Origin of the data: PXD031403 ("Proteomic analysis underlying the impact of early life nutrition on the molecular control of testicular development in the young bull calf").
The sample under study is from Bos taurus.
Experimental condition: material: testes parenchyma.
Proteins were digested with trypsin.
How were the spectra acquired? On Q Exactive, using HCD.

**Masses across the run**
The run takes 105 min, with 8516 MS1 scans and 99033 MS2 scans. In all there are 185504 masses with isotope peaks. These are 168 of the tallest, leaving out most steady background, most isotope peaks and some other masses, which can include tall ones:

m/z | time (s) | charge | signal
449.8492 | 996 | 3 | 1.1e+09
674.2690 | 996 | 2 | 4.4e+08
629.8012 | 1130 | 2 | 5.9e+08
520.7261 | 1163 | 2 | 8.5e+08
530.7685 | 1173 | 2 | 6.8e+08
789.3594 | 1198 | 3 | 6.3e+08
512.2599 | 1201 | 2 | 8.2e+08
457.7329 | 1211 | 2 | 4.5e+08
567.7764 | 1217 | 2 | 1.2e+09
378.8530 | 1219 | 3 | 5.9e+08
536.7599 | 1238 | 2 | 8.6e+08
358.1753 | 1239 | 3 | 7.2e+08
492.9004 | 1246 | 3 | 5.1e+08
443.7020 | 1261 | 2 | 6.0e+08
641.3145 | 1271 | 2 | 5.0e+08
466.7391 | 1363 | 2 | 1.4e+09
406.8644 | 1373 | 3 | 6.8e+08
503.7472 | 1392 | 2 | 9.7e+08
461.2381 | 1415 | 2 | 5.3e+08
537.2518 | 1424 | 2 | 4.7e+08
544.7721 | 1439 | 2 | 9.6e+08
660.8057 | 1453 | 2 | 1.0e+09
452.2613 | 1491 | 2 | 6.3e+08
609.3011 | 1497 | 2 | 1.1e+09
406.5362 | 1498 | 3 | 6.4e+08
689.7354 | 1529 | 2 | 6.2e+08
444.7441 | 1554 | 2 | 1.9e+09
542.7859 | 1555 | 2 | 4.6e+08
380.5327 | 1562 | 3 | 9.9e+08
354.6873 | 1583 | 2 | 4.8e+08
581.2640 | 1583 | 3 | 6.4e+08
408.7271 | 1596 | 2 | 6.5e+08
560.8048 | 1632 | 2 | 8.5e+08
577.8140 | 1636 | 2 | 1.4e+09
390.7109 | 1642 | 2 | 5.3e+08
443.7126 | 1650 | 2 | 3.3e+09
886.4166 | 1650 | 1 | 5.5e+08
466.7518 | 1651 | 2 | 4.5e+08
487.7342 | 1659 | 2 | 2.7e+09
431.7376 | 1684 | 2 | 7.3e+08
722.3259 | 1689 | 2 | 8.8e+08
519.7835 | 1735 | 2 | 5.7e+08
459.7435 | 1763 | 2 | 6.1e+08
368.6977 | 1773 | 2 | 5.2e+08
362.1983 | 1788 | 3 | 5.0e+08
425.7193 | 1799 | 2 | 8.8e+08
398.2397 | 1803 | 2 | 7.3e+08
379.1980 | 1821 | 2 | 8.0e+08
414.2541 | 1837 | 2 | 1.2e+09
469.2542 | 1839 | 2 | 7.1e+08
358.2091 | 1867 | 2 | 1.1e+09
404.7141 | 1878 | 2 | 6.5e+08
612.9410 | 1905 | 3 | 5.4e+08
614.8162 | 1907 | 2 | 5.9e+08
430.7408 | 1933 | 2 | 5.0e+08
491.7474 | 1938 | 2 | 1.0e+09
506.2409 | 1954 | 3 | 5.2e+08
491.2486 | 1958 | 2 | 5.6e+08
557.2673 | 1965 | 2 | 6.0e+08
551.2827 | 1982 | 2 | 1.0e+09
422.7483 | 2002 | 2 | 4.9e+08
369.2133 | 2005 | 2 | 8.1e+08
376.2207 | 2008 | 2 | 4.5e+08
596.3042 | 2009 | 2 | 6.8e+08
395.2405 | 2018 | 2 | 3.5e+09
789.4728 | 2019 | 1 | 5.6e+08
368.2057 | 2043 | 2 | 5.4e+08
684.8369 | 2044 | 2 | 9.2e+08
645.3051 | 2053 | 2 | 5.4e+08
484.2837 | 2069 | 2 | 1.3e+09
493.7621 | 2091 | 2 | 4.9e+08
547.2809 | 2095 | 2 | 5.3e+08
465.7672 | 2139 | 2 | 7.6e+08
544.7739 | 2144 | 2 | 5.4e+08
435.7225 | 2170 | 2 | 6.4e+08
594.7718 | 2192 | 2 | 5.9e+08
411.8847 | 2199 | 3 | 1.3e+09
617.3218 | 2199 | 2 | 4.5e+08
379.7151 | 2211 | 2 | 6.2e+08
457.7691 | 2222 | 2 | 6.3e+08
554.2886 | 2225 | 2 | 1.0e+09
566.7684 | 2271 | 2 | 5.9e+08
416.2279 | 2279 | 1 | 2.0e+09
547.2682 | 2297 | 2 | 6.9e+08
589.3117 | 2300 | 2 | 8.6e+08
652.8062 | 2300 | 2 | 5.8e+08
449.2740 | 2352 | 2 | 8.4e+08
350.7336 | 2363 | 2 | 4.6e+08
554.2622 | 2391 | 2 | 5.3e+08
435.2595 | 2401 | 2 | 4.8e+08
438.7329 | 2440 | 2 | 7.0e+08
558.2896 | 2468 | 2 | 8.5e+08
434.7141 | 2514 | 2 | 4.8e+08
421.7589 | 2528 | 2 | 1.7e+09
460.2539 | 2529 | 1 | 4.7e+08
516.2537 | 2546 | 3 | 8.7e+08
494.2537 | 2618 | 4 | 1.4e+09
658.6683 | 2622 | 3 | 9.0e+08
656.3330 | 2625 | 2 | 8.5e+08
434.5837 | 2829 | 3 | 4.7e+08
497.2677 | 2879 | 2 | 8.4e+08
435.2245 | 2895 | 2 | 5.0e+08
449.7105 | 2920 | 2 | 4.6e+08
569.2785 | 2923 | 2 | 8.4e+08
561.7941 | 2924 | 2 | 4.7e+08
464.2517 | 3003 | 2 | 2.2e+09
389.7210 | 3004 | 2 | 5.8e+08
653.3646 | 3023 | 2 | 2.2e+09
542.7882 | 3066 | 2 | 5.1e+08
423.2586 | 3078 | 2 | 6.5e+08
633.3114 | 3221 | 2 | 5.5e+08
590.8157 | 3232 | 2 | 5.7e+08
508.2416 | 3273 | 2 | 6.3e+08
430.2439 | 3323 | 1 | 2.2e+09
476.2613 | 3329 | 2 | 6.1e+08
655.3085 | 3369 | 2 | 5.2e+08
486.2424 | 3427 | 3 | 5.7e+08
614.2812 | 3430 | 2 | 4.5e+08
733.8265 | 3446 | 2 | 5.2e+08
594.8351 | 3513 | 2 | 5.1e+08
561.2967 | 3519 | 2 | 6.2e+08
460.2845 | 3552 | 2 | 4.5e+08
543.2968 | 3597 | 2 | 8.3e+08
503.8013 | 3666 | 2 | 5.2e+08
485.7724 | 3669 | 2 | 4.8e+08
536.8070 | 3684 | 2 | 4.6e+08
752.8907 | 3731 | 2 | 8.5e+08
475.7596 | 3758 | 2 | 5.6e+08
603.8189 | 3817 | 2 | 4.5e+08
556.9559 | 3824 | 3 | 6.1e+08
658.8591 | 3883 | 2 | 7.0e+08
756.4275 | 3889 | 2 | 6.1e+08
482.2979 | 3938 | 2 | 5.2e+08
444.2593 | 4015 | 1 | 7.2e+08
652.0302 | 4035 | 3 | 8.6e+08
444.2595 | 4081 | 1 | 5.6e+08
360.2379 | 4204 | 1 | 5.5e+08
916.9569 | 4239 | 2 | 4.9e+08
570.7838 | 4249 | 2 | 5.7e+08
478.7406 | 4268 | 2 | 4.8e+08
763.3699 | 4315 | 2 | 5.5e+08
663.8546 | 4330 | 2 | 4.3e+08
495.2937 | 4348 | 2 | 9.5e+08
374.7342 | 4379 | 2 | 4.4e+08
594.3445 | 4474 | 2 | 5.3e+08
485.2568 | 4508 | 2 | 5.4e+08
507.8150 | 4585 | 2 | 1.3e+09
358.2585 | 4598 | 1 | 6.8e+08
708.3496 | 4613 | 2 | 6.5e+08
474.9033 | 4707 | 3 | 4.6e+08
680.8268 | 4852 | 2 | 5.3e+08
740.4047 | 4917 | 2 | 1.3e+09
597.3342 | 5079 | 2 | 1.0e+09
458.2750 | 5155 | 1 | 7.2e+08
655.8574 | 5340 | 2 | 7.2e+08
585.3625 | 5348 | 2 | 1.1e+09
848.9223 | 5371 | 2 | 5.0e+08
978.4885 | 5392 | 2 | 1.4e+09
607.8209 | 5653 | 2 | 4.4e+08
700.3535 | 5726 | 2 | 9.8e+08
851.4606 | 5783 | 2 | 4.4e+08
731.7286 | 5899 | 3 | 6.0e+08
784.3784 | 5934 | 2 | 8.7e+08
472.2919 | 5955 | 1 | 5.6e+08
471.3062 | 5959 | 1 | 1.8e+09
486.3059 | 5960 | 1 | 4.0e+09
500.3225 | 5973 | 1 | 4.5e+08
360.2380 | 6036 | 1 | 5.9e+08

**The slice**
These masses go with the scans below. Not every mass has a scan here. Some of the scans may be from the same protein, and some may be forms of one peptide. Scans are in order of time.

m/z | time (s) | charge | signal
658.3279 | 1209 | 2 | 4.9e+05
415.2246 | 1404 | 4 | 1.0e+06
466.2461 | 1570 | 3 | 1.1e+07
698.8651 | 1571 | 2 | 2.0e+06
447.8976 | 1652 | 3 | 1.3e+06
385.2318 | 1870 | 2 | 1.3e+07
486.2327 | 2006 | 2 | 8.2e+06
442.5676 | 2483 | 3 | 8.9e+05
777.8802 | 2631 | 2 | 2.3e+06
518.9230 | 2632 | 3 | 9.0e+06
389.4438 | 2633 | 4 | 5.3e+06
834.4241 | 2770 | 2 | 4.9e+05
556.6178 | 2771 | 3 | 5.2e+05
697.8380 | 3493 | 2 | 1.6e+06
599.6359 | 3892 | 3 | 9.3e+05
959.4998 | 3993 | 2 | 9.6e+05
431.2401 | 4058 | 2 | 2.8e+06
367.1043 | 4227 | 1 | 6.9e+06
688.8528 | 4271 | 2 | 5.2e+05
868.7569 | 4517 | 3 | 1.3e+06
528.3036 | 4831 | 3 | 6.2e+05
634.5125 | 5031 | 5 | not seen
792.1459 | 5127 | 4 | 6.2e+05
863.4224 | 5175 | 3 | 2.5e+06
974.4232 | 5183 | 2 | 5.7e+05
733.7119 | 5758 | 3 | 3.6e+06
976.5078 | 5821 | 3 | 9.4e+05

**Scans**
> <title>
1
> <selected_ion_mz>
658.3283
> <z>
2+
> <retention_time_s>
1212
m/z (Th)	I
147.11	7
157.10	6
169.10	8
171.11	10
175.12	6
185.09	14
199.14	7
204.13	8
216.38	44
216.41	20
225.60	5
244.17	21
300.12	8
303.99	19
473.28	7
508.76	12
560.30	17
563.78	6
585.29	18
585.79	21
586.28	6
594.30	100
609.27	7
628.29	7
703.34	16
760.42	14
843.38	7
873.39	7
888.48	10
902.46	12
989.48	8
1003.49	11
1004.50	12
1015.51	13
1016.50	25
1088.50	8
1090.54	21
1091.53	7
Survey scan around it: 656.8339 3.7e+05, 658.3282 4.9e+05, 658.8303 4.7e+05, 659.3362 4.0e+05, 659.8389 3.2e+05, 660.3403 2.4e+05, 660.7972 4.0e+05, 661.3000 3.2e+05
Fragment assignments:
147.11  y1
244.17  y2
473.28  y4
560.30  y5
760.42  y7
888.48  y8
1090.54  y10
594.30  y11 2+
843.38  b9
585.29  y11-H2O 2+
585.79  y11-NH3 2+
157.10  int PS-CO
169.10  int AP
185.09  int PS
300.12  int PSD
Matches: {"GAPSDQTVSQTPK": "very strong, 99%"}

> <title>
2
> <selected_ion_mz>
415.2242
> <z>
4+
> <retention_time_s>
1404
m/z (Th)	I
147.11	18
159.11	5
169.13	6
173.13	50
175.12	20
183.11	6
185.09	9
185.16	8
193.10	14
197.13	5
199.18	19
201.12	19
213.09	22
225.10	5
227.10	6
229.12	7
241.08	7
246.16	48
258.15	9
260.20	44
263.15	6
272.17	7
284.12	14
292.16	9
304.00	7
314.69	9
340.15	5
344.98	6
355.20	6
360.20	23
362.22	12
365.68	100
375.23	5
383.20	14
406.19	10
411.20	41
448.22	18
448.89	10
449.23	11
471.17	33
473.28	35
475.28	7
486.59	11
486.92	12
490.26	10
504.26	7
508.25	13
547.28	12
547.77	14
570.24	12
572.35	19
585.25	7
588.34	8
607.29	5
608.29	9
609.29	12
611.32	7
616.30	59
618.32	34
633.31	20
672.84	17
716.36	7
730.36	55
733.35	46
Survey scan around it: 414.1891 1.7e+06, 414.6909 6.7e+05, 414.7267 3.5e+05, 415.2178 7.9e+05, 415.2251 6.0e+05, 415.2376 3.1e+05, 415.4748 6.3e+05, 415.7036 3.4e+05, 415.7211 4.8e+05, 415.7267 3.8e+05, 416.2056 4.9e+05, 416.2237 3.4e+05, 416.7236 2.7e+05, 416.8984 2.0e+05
Fragment assignments:
175.12  y1
272.17  y2
611.32  y5
490.26  y8 2+
547.77  y9 2+
616.30  y10 2+
411.20  y10 3+
672.84  y11 2+
448.89  y11 3+
486.59  y12 3+
201.12  b2
607.29  y10-H2O 2+
183.11  b2-H2O
173.13  a2
449.23  y11 3+ isotope
486.92  y12 3+ isotope
Matches: {"TVIIHDRPDTTHPR": "very strong, 99%"}
Further peaks fit a co-eluting peptide: VPEEDLK (2+, m/z 415.22): y1 147.11, b2 197.13, y2 260.20, y3 375.23, y4 504.26, b5 570.24, y5 633.31, y6 730.36

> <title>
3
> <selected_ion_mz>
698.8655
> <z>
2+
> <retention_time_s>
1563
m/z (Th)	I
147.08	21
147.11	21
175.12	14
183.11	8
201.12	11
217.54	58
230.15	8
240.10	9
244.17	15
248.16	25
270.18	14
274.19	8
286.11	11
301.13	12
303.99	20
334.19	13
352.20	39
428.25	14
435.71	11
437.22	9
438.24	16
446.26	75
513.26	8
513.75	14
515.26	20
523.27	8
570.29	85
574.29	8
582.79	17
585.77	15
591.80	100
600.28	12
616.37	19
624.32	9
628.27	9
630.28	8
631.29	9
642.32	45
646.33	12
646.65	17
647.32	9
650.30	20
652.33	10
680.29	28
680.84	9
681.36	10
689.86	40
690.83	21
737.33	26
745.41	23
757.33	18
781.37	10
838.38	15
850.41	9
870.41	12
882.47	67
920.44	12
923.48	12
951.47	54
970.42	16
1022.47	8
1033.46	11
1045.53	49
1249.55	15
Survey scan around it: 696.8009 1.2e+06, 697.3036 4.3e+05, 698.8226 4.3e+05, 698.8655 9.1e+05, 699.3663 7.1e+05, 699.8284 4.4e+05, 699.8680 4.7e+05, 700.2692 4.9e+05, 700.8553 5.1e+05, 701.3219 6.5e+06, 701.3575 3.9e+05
Fragment assignments:
147.11  y1
248.16  y2
446.26  y4
616.37  y6
745.41  y7
882.47  y8
1045.53  y9
523.27  y9 2+
591.80  y10 2+
642.32  y11 2+
352.20  b3
515.26  b4
652.33  b5
781.37  b6
838.38  b7
951.47  b8
230.15  y2-H2O
428.25  y4-H2O
582.79  y10-H2O 2+
334.19  b3-H2O
624.32  a5
923.48  a8
689.86  precursor-H2O 2+
301.13  int HY
Matches: {"LTHYHEGLPTTK": "very strong, 99%"}

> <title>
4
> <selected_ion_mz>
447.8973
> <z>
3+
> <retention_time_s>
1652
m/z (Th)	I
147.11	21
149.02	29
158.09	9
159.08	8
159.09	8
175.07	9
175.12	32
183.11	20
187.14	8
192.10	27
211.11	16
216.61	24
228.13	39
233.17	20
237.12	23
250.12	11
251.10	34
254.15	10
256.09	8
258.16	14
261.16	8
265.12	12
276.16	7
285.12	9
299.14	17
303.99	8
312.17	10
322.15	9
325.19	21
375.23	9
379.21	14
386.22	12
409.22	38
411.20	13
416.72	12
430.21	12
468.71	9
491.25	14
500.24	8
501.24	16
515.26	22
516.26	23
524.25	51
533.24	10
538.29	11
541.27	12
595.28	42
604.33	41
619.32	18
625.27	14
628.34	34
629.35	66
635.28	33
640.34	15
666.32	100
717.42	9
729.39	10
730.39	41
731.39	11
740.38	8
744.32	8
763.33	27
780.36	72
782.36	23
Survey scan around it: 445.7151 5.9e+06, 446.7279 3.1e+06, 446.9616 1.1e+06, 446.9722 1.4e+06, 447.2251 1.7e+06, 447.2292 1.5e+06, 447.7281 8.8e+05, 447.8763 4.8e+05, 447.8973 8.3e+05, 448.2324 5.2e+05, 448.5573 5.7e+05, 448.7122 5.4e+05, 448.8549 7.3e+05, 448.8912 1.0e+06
Fragment assignments:
147.11  y1
491.25  y4
604.33  y5
717.42  y6
625.27  b6
237.12  y4-H2O 2+
619.32  y11-NH3 2+
Matches: {"SPGHM[Oxidation]VILDQTK": "strong, 90%"}
Further peaks fit a co-eluting peptide: YTIENPR (2+, m/z 446.73): y1 175.12, b2 265.12, y3 386.22, y4 515.26, y5 628.34, y6 729.39

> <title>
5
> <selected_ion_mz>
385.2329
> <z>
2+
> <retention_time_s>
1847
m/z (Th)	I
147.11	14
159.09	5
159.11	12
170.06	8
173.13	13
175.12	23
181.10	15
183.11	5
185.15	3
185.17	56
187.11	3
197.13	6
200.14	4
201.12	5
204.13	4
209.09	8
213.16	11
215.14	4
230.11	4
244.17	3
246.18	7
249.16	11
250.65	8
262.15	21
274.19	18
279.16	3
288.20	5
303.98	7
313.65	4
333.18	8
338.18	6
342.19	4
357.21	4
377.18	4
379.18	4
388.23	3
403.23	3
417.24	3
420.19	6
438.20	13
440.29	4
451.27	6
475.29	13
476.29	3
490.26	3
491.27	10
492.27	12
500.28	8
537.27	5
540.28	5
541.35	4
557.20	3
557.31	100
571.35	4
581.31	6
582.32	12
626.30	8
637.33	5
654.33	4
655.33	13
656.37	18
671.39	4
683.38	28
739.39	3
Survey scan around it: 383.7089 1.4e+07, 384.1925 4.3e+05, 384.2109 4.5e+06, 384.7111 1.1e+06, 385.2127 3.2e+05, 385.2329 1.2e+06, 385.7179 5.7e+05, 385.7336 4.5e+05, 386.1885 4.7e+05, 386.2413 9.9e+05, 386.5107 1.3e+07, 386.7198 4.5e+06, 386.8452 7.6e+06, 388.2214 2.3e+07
Fragment assignments:
175.12  y1
274.19  y2
403.23  y3
500.28  y4
250.65  y4 2+
557.31  y5
279.16  y5 2+
656.37  y6
213.16  b2
540.28  y5-NH3
185.17  a2
Matches: {"LVGPEVR": "very strong, 99%"}

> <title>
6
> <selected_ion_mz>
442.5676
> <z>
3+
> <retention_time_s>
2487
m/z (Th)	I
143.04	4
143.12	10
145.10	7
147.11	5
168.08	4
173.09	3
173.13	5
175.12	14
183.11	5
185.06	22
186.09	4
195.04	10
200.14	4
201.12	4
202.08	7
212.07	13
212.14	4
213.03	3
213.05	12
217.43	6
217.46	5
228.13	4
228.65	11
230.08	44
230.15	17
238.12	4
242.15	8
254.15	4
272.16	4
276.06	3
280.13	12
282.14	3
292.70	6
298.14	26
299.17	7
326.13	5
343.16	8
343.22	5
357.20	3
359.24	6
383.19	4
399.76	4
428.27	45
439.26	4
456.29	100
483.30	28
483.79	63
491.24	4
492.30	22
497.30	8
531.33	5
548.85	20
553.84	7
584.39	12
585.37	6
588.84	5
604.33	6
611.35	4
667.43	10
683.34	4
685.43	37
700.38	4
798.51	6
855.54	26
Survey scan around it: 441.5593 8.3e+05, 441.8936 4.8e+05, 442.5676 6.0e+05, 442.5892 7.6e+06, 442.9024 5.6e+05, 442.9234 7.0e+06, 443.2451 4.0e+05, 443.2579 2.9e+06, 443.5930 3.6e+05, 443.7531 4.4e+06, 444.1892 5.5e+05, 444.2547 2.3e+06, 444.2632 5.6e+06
Relative to scan 4, the neutral mass is about 15.99 Da lighter. The peaks in common include that scan's y1, y4 and y5.
Fragment assignments:
147.11  y1
491.24  y4
604.33  y5
230.15  y2-H2O
700.38  y6-NH3
Matches: {"SPGHMVILDQTK": "moderate, 65%"}

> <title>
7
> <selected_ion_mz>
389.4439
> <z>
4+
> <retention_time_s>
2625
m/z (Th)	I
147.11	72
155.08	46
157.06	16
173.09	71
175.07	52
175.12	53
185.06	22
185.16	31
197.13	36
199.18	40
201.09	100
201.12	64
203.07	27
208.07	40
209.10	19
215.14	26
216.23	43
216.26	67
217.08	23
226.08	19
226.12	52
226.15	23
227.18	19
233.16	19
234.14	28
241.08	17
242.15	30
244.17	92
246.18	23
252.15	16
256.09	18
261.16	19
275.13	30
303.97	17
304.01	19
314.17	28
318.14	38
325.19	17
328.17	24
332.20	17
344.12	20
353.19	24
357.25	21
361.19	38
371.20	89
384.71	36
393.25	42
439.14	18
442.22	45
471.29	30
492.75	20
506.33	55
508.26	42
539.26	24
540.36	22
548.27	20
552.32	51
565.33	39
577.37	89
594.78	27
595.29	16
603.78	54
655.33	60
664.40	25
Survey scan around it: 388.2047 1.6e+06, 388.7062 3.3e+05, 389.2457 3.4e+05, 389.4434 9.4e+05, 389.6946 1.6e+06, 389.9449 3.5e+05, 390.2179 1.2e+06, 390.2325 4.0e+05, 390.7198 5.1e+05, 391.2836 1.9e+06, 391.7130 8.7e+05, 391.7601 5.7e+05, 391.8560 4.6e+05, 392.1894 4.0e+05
Fragment assignments:
147.11  y1
234.14  y2
371.20  y3
508.26  y4
655.33  y5
328.17  y5 2+
384.71  y6 2+
492.75  y8 2+
201.09  b2
314.17  b3
442.22  b4
353.19  y3-H2O
548.27  y9-H2O 2+
173.09  a2
Matches: {"AELQETDLFHHSK": "very strong, 99%"}

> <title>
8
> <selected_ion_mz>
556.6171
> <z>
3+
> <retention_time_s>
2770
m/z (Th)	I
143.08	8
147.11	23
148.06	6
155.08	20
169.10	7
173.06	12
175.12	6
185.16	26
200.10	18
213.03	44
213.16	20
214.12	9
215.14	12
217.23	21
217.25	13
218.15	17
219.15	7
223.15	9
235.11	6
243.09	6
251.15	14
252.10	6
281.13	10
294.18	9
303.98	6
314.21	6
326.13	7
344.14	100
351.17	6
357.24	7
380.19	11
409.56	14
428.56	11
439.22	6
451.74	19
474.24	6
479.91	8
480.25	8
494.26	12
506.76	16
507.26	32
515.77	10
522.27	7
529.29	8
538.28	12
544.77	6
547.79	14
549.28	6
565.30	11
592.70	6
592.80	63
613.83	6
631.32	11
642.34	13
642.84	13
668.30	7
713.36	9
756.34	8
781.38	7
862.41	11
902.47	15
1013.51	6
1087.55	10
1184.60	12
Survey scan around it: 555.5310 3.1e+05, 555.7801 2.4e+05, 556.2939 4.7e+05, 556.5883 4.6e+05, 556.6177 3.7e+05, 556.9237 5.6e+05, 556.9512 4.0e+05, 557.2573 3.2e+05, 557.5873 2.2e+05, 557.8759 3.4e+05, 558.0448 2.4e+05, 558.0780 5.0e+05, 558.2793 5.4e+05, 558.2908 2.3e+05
Fragment assignments:
147.11  y1
294.18  y2
1087.55  y9
1184.60  y10
592.80  y10 2+
200.10  b3
Matches: {"GAAAAAAPPETSEHLFK": "strong, 90%"}

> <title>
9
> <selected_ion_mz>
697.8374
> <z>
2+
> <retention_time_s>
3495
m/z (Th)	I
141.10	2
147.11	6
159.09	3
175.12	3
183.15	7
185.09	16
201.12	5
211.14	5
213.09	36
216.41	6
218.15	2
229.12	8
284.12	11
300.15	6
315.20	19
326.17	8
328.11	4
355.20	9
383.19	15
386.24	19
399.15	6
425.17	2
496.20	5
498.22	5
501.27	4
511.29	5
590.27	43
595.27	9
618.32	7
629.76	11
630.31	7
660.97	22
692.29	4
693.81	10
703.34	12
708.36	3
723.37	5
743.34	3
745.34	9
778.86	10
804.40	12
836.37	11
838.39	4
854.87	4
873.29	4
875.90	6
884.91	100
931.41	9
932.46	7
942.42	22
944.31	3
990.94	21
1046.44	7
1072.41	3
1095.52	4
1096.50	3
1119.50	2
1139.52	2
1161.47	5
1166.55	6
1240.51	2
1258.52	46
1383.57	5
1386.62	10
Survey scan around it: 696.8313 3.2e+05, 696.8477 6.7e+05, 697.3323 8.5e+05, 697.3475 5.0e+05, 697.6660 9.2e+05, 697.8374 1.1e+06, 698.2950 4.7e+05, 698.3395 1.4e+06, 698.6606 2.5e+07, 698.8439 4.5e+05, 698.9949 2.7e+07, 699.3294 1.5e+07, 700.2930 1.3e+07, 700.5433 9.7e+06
Fragment assignments:
175.12  y1
618.32  y5
804.40  y6
932.46  y7
1095.52  y8
1166.55  y9
229.12  b2
300.15  b3
201.12  a2
159.09  Imm-W
Matches: {"VEAYQWSINER": "strong, 90%"}
Further peaks fit a co-eluting peptide: IPDPDAVKPDDWDEDAPAK (3+, m/z 698.66): y1 147.11, b2 211.14, y2 218.15, y3 315.20, b3 326.17, y4 386.24, y5 501.27, y6 630.31, y7 745.34, y8 931.41, y9 1046.44, y10 1161.47, y11 1258.52, y12 1386.62

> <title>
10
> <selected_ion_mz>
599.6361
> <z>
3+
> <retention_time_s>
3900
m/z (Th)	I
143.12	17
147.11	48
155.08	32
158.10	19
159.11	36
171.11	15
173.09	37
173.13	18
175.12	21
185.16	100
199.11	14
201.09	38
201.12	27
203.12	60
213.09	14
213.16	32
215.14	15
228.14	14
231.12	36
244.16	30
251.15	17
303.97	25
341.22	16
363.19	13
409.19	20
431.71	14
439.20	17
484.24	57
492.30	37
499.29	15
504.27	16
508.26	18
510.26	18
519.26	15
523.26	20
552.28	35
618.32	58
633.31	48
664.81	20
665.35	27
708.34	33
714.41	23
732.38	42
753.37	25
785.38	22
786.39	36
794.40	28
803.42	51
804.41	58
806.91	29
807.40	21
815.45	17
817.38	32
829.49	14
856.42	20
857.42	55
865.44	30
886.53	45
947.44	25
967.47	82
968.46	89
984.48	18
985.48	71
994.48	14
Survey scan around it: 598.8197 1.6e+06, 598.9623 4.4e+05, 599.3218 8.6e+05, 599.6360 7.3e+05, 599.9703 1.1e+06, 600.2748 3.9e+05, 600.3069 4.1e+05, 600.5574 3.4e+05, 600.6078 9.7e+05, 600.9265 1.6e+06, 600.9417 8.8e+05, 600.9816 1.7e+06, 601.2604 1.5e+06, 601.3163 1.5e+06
Fragment assignments:
147.11  y1
504.27  y4
633.31  y5
732.38  y6
803.42  y7
173.09  b2
439.20  b4
552.28  b5
665.35  b6
794.40  b7
865.44  b8
994.48  b9
786.39  y7-NH3
985.48  y9-H2O
155.08  b2-H2O
Matches: {"TAHELIEAEAVEDIEK": "very strong, 99%"}
Further peaks fit a co-eluting peptide: LVQAFQFTDK (2+, m/z 598.82): b2 213.16, b3 341.22, y3 363.19, y4 510.26, y6 785.38, y7 856.42, y8 984.48

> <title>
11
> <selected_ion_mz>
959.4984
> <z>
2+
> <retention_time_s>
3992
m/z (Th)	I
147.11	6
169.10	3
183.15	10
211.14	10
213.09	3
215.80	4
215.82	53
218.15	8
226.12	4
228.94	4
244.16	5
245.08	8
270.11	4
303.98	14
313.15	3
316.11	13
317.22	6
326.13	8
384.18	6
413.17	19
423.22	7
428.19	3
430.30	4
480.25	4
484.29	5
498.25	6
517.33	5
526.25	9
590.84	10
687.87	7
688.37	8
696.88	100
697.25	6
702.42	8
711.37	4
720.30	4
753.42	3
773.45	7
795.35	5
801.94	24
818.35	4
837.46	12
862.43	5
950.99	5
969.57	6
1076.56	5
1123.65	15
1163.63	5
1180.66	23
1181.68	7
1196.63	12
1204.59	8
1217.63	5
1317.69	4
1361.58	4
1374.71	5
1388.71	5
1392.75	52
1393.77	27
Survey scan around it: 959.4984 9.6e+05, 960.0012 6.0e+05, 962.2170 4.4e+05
Fragment assignments:
147.11  y1
218.15  y2
317.22  y3
430.30  y4
517.33  y5
702.42  y7
773.45  y8
969.57  y10
1123.65  y12
1180.66  y13
590.84  y13 2+
1392.75  y15
696.88  y15 2+
753.42  y16 2+
801.94  y17 2+
837.46  y18 2+
245.08  b2
316.11  b3
413.17  b4
526.25  b5
795.35  b8
687.87  y15-H2O 2+
688.37  y15-NH3 2+
498.25  a5
950.99  precursor-NH3 2+
169.10  int AP
183.15  int PL-CO
211.14  int PL
213.09  int PD
270.11  int PDG
423.22  int PLPD
480.25  int PLPDG
Matches: {"DEAPLPDGPGPVAGQSLVAK": "very strong, 99%"}

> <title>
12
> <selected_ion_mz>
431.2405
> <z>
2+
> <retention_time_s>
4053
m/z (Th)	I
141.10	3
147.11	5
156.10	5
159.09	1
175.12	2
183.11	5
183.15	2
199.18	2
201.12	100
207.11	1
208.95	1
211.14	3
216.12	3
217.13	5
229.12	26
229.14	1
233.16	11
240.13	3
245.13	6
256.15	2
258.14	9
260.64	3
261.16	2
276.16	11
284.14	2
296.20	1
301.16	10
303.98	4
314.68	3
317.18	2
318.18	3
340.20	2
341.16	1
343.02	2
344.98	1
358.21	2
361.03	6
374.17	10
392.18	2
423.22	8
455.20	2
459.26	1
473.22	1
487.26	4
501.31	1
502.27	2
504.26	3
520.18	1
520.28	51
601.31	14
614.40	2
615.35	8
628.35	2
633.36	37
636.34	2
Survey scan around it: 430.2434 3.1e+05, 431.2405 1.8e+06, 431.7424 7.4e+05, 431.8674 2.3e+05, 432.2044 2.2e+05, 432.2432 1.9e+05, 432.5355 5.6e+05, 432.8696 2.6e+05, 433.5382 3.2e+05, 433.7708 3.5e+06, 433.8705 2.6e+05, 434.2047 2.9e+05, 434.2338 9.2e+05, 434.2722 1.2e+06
Fragment assignments:
147.11  y1
276.16  y2
423.22  y3
520.28  y4
260.64  y4 2+
633.36  y5
317.18  y5 2+
229.12  b2
258.14  y2-H2O
502.27  y4-H2O
615.35  y5-H2O
201.12  a2
183.15  int LP-CO
211.14  int LP
217.13  int PF-CO
245.13  int PF
374.17  int PFE
487.26  int LPFE
Matches: {"DILPFEK": "strong, 85%"}
Further peaks fit a co-eluting peptide: LFPWGNK (2+, m/z 431.23): b2 261.16, y3 318.18, b3 358.21, y4 504.26, b5 601.31

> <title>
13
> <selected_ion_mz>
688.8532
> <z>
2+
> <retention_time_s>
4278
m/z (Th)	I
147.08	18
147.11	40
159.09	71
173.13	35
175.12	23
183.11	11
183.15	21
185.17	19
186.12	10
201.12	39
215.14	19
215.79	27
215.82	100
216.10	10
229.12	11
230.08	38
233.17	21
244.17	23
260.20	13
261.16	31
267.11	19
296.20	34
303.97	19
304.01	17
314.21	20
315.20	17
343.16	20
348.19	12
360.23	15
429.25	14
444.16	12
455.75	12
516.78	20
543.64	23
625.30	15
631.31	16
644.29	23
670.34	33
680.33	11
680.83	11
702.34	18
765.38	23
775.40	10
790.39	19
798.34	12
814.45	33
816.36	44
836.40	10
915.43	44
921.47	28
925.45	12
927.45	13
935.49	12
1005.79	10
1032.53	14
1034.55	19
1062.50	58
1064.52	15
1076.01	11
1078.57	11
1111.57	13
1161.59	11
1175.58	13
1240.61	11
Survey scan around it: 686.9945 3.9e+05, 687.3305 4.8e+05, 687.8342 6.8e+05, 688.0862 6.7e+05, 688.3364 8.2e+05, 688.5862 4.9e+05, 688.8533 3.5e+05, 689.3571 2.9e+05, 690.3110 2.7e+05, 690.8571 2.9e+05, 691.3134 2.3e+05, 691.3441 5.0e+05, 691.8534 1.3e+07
Fragment assignments:
147.11  y1
244.17  y2
315.20  y3
816.36  y7
915.43  y8
1062.50  y9
1175.58  y10
201.12  b2
314.21  b3
798.34  y7-H2O
183.11  b2-H2O
296.20  b3-H2O
173.13  a2
348.19  int SIF
360.23  int IFV
444.16  int PC[Carbamidomethyl]DA
Matches: {"ISIFVEPC[Carbamidomethyl]DAPK as its M+1 isotope": "very strong, 99%"}

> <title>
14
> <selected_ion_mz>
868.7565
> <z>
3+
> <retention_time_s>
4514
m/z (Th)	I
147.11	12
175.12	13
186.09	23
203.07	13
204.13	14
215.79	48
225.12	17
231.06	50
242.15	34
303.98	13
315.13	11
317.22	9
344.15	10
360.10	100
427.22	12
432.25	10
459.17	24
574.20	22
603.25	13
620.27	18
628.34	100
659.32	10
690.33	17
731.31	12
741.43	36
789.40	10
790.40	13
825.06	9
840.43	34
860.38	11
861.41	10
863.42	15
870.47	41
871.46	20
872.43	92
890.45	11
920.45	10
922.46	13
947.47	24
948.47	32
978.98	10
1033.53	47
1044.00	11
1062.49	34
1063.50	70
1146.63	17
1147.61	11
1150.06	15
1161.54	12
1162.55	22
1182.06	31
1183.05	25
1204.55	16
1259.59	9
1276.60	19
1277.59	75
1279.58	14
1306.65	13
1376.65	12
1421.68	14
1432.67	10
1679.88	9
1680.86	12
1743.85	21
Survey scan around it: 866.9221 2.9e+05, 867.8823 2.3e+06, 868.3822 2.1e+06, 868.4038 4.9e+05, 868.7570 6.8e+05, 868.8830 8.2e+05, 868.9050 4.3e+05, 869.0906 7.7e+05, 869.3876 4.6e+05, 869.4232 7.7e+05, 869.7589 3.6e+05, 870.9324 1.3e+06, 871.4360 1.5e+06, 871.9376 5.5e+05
Fragment assignments:
175.12  y1
920.45  y7
1204.55  y9
659.32  y10 2+
1432.67  y11
1743.85  y14
872.43  y14 2+
978.98  y16 2+
1182.06  y20 2+
242.15  b2
861.41  b8
789.40  y6-NH3
840.43  y14-CH4SO 2+
863.42  y14-H2O 2+
1150.06  y20-CH4SO 2+
225.12  b2-NH3
Matches: {"IQGGYENVPTIDIHM[Oxidation]NQINFER": "strong, 90%"}

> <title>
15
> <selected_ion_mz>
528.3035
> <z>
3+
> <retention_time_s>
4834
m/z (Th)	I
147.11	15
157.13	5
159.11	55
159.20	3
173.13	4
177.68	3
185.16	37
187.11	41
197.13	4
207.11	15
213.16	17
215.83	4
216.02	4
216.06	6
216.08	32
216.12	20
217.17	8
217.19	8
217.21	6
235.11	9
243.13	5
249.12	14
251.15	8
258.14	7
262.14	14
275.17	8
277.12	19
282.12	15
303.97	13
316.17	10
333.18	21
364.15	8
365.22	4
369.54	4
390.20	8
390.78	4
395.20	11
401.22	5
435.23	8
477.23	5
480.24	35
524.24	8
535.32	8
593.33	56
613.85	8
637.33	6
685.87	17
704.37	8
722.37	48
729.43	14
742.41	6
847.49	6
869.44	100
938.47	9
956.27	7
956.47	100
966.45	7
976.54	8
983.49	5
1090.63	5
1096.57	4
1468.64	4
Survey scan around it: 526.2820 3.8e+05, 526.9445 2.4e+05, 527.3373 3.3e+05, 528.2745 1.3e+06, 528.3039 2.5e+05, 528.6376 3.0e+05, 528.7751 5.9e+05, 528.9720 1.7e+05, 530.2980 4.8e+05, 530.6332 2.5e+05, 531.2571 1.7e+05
Fragment assignments:
147.11  y1
275.17  y2
535.32  y4
847.49  y7
976.54  y8
613.85  y10 2+
685.87  y12 2+
742.41  y13 2+
213.16  b2
258.14  y2-NH3
185.16  a2
Matches: {"VISGHLEALQFLQK": "strong, 90%"}
Further peaks fit a co-eluting peptide: VSFELFADK (2+, m/z 528.27): b2 187.11, y2 262.14, y3 333.18, y4 480.24, y5 593.33, y6 722.37, y7 869.44, y8 956.47

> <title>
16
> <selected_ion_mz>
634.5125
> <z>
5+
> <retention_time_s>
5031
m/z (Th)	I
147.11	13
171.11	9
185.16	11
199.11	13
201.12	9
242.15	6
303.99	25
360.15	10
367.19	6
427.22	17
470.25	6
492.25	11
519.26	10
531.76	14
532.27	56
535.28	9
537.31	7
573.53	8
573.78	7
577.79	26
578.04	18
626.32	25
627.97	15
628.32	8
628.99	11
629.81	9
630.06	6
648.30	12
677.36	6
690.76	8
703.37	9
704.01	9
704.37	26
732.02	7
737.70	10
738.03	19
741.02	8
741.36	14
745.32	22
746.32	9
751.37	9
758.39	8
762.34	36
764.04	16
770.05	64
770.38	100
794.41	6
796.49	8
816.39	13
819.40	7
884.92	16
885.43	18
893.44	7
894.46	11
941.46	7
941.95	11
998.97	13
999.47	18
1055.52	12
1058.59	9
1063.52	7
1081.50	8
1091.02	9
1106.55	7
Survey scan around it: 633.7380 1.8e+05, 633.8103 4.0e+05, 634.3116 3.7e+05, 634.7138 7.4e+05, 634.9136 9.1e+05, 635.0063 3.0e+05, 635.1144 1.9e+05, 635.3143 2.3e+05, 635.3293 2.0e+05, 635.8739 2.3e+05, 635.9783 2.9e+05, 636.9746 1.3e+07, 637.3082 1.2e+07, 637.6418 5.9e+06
Fragment assignments:
147.11  y1
470.25  y3
629.81  y9 2+
816.39  y12 2+
884.92  y13 2+
941.46  y14 2+
627.97  y14 3+
998.97  y15 2+
1055.52  y16 2+
704.01  y16 3+
737.70  y17 3+
770.05  y18 3+
242.15  b2
519.26  b5
648.30  b6
762.34  b7
745.32  b7-NH3
427.22  int PTID
677.36  int PTIDIH
738.03  y17 3+ isotope
770.38  y18 3+ isotope
941.95  y14 2+ isotope
999.47  y15 2+ isotope
Matches: {"IQGGYENVPTIDIHMNQINFEREWHK": "very strong, 99%"}

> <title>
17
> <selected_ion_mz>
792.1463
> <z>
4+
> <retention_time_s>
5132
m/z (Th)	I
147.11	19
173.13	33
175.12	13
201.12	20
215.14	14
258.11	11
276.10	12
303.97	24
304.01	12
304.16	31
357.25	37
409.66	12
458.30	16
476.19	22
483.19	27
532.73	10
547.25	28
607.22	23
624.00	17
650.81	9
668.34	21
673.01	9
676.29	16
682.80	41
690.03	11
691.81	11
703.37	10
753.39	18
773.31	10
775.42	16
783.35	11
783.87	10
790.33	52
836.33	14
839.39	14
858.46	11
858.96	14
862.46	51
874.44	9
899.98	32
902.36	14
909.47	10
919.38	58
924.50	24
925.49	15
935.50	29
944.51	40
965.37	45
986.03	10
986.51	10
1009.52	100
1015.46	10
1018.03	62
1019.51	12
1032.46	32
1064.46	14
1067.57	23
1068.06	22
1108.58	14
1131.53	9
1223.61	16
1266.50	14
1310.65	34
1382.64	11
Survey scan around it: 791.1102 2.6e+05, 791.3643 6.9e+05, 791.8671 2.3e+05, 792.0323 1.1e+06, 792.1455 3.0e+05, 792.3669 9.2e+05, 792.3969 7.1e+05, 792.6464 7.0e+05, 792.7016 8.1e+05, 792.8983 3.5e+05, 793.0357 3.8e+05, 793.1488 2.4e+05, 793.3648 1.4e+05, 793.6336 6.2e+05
Fragment assignments:
175.12  y1
304.16  y2
547.25  y5
676.29  y6
790.33  y7
919.38  y8
1032.46  y9
1131.53  y10
215.14  b2
753.39  b13 2+
858.46  b15 2+
944.51  b17 2+
1018.03  b18 2+
773.31  y7-NH3
902.36  y8-NH3
899.98  b16-H2O 2+
935.50  b17-H2O 2+
173.13  int SL-CO
201.12  int SL
258.11  int EAG
276.10  int QM[Oxidation]
858.96  b15 2+ isotope
Matches: {"TILQM[Oxidation]SLDHHIVTPLTAM[Oxidation]VIENEAGDER": "strong, 90%"}

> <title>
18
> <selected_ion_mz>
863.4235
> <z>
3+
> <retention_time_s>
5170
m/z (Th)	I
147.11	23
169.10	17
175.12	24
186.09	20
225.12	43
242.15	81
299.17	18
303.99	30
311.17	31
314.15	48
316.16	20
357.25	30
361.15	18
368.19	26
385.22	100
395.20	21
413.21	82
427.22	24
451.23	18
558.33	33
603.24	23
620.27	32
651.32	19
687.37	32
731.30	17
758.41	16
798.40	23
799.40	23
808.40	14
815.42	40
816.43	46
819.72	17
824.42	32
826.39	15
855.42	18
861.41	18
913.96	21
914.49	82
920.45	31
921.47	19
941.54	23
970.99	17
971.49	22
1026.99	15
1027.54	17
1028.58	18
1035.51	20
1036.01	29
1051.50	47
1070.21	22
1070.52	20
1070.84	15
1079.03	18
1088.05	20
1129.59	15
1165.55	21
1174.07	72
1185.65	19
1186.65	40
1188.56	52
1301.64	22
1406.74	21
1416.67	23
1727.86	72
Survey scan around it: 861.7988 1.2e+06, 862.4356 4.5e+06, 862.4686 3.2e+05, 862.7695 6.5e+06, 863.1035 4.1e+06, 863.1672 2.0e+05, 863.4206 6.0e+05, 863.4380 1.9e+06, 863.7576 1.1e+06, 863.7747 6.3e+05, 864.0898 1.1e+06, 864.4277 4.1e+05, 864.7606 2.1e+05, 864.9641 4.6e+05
Compared with scan 14, this peptide measures about 16.00 Da lighter. Shared peaks include that scan's b2, b8, y1 and y7. Shifted by that mass, divided by the ion's charge: scan 14's y9 to 1188.56, y10 2+ to 651.32, y11 to 1416.67, y14 to 1727.86, y16 2+ to 970.99.
Fragment assignments:
175.12  y1
451.23  y3
920.45  y7
1051.50  y8
1188.56  y9
1301.64  y10
651.32  y10 2+
1416.67  y11
1727.86  y14
913.96  y15 2+
970.99  y16 2+
1035.51  y17 2+
1174.07  y20 2+
242.15  b2
299.17  b3
861.41  b8
855.42  y14-H2O 2+
1026.99  y17-NH3 2+
1165.55  y20-NH3 2+
225.12  b2-NH3
826.39  b15-NH3 2+
311.17  int NVP
427.22  int PTID
971.49  y16 2+ isotope
1036.01  y17 2+ isotope
Matches: {"IQGGYENVPTIDIHMNQINFER": "very strong, 99%"}
Further peaks fit a co-eluting peptide: AGGAGVPAFYTSTGYGTLVQEGGSPIK (3+, m/z 862.44): y1 147.11, b3 186.09, b5 314.15, y3 357.25, b6 413.21, y6 558.33, y7 687.37, y9 914.49, y12 1185.65

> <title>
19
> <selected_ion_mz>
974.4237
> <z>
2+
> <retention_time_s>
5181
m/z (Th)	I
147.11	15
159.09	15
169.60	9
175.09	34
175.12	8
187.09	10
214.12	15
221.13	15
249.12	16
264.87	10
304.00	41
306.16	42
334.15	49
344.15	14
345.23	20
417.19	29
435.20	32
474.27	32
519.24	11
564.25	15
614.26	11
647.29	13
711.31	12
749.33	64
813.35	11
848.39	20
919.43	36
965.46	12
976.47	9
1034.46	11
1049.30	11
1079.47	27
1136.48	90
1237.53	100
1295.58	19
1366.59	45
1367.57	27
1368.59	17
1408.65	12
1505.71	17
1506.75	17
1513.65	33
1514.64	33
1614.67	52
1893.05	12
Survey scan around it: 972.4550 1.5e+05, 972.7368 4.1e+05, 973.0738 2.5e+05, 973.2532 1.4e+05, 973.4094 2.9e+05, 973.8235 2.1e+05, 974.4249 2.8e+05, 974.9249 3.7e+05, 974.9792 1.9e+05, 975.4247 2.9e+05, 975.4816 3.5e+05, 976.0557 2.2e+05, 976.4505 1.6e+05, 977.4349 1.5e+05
Fragment assignments:
175.12  y1
345.23  y3
474.27  y4
749.33  y6
848.39  y7
919.43  y8
1079.47  y9
1136.48  y10
1237.53  y11
1366.59  y12
1513.65  y13
1614.67  y14
334.15  b2
435.20  b3
711.31  b5
417.19  b3-H2O
564.25  b4-H2O
306.16  a2
221.13  int TF-CO
249.12  int TF
159.09  Imm-W
Matches: {"FWTFETGC[Carbamidomethyl]AVC[Carbamidomethyl]DEGLR": "very strong, 99%"}

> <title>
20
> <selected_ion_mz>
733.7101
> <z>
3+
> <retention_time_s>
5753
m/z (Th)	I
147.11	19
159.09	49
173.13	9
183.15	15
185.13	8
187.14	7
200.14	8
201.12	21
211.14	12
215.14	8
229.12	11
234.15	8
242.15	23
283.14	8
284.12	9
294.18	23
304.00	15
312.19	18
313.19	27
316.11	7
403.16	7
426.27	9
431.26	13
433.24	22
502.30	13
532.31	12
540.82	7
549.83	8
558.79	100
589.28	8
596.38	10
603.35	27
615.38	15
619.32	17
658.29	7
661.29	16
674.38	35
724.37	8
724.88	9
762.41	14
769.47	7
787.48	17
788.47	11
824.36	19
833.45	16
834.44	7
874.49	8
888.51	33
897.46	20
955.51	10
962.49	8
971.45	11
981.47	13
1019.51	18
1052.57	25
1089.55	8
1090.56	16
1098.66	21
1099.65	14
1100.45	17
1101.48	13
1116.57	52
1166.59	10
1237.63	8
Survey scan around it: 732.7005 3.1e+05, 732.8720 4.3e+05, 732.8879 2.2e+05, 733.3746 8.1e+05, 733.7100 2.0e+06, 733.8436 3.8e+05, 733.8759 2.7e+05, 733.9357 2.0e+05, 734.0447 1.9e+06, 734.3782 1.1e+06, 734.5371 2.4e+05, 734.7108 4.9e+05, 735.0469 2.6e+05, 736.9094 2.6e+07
Fragment assignments:
147.11  y1
431.26  y5
502.30  y6
615.38  y7
762.41  y8
833.45  y9
962.49  y10
1019.51  y11
1116.57  y12
558.79  y12 2+
242.15  b2
313.19  b3
426.27  b4
596.38  b6
897.46  b9
1237.63  b12
1052.57  y12-CH4SO
284.12  int PGE
159.09  Imm-W
Matches: {"IQALGLGEDWPGEAM[Oxidation]LAGGGLK": "very strong, 99%"}

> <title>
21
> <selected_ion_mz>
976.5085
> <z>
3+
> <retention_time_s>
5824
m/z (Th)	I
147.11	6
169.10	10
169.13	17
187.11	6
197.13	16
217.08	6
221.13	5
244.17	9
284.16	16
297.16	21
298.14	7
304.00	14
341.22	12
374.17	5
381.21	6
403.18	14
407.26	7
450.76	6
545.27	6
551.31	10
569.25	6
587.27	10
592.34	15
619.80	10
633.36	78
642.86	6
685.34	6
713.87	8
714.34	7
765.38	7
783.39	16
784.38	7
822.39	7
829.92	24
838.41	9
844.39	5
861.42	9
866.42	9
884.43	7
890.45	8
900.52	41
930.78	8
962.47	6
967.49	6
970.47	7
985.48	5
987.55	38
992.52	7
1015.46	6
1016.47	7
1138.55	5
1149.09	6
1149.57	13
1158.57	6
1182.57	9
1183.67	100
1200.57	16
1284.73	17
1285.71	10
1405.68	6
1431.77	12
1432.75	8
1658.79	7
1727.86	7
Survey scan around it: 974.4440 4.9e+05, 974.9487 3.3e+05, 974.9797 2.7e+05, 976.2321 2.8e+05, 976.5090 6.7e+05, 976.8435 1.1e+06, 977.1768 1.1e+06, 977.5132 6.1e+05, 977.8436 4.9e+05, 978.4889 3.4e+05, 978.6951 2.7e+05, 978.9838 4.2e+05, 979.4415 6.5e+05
Fragment assignments:
147.11  y1
407.26  y3
633.36  y5
900.52  y8
450.76  y8 2+
987.55  y9
1183.67  y11
592.34  y11 2+
1284.73  y12
642.86  y12 2+
1431.77  y13
187.11  b2
403.18  b4
587.27  b6
783.39  b8
884.43  b9
985.48  b10
1200.57  b12
169.10  b2-H2O
298.14  b3-H2O
569.25  b6-H2O
765.38  b8-H2O
866.42  b9-H2O
1182.57  b12-H2O
169.13  int PV-CO
197.13  int PV
217.08  int SE
284.16  int SPV
297.16  int PAQ
374.17  int PEF
381.21  int PSPV
545.27  int PAQFT
Matches: {"VSESPSPVTTNTPAQFTPVSPAVPEFLK": "very strong, 99%"}

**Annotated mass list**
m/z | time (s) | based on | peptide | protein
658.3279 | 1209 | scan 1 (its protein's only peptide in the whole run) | GAPSDQTVSQTPK | ZBTB38 (rests on one peptide)
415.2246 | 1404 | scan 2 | TVIIHDRPDTTHPR | SLTM
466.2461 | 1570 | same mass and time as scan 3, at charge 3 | LTHYHEGLPTTK | PLOD1
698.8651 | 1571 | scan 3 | LTHYHEGLPTTK | PLOD1
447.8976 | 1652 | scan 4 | SPGHM[Oxidation]VILDQTK | SLTM
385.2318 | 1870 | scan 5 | LVGPEVR | PLOD1
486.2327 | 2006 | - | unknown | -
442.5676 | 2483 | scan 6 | SPGHMVILDQTK (uncertain) | SLTM, if the peptide is right
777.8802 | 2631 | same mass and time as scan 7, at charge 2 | AELQETDLFHHSK | PLOD1
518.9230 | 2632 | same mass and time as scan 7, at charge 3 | AELQETDLFHHSK | PLOD1
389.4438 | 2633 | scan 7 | AELQETDLFHHSK | PLOD1
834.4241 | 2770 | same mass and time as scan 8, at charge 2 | GAAAAAAPPETSEHLFK | RAB32
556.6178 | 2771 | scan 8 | GAAAAAAPPETSEHLFK | RAB32
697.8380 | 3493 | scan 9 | VEAYQWSINER | PLAA
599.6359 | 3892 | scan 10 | TAHELIEAEAVEDIEK | SLTM
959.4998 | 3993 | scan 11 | DEAPLPDGPGPVAGQSLVAK | MRTFB
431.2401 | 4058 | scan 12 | DILPFEK | SLTM
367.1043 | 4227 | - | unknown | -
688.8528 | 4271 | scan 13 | ISIFVEPC[Carbamidomethyl]DAPK as its M+1 isotope | a variant or close relative of NXF3
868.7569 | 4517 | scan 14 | IQGGYENVPTIDIHM[Oxidation]NQINFER | PLOD1
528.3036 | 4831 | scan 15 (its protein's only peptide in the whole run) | VISGHLEALQFLQK | MCAT (rests on one peptide)
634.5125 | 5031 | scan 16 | IQGGYENVPTIDIHMNQINFEREWHK | PLOD1
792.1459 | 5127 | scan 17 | TILQM[Oxidation]SLDHHIVTPLTAM[Oxidation]VIENEAGDER | ITIH2
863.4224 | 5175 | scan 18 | IQGGYENVPTIDIHMNQINFER | PLOD1
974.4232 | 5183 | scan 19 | FWTFETGC[Carbamidomethyl]AVC[Carbamidomethyl]DEGLR | PLOD1
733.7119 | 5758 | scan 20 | IQALGLGEDWPGEAM[Oxidation]LAGGGLK | PLOD1
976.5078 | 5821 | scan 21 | VSESPSPVTTNTPAQFTPVSPAVPEFLK | MRTFB

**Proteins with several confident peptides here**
- Scans 2, 4, 10 and 12: 4 peptides of SAFB-like transcription modulator (SLTM, A0A3Q1NB02). These scans cover residues 150-165, 553-564, 603-609 and 852-865 of its 1031 residues. Scan 6 may belong here too.
- Scans 3, 5, 7, 14, 16, 18, 19 and 20: 7 peptides of Procollagen-lysine,2-oxoglutarate 5-dioxygenase 1 (PLOD1, O77588). These scans cover residues 55-76, 259-274, 348-354, 463-475, 588-613 and 703-714 of its 726 residues.
- Scans 11 and 21: 2 peptides of Myocardin related transcription factor B (MRTFB, A0A3Q1MAN2). These scans cover residues 238-265 and 664-683 of its 1099 residues.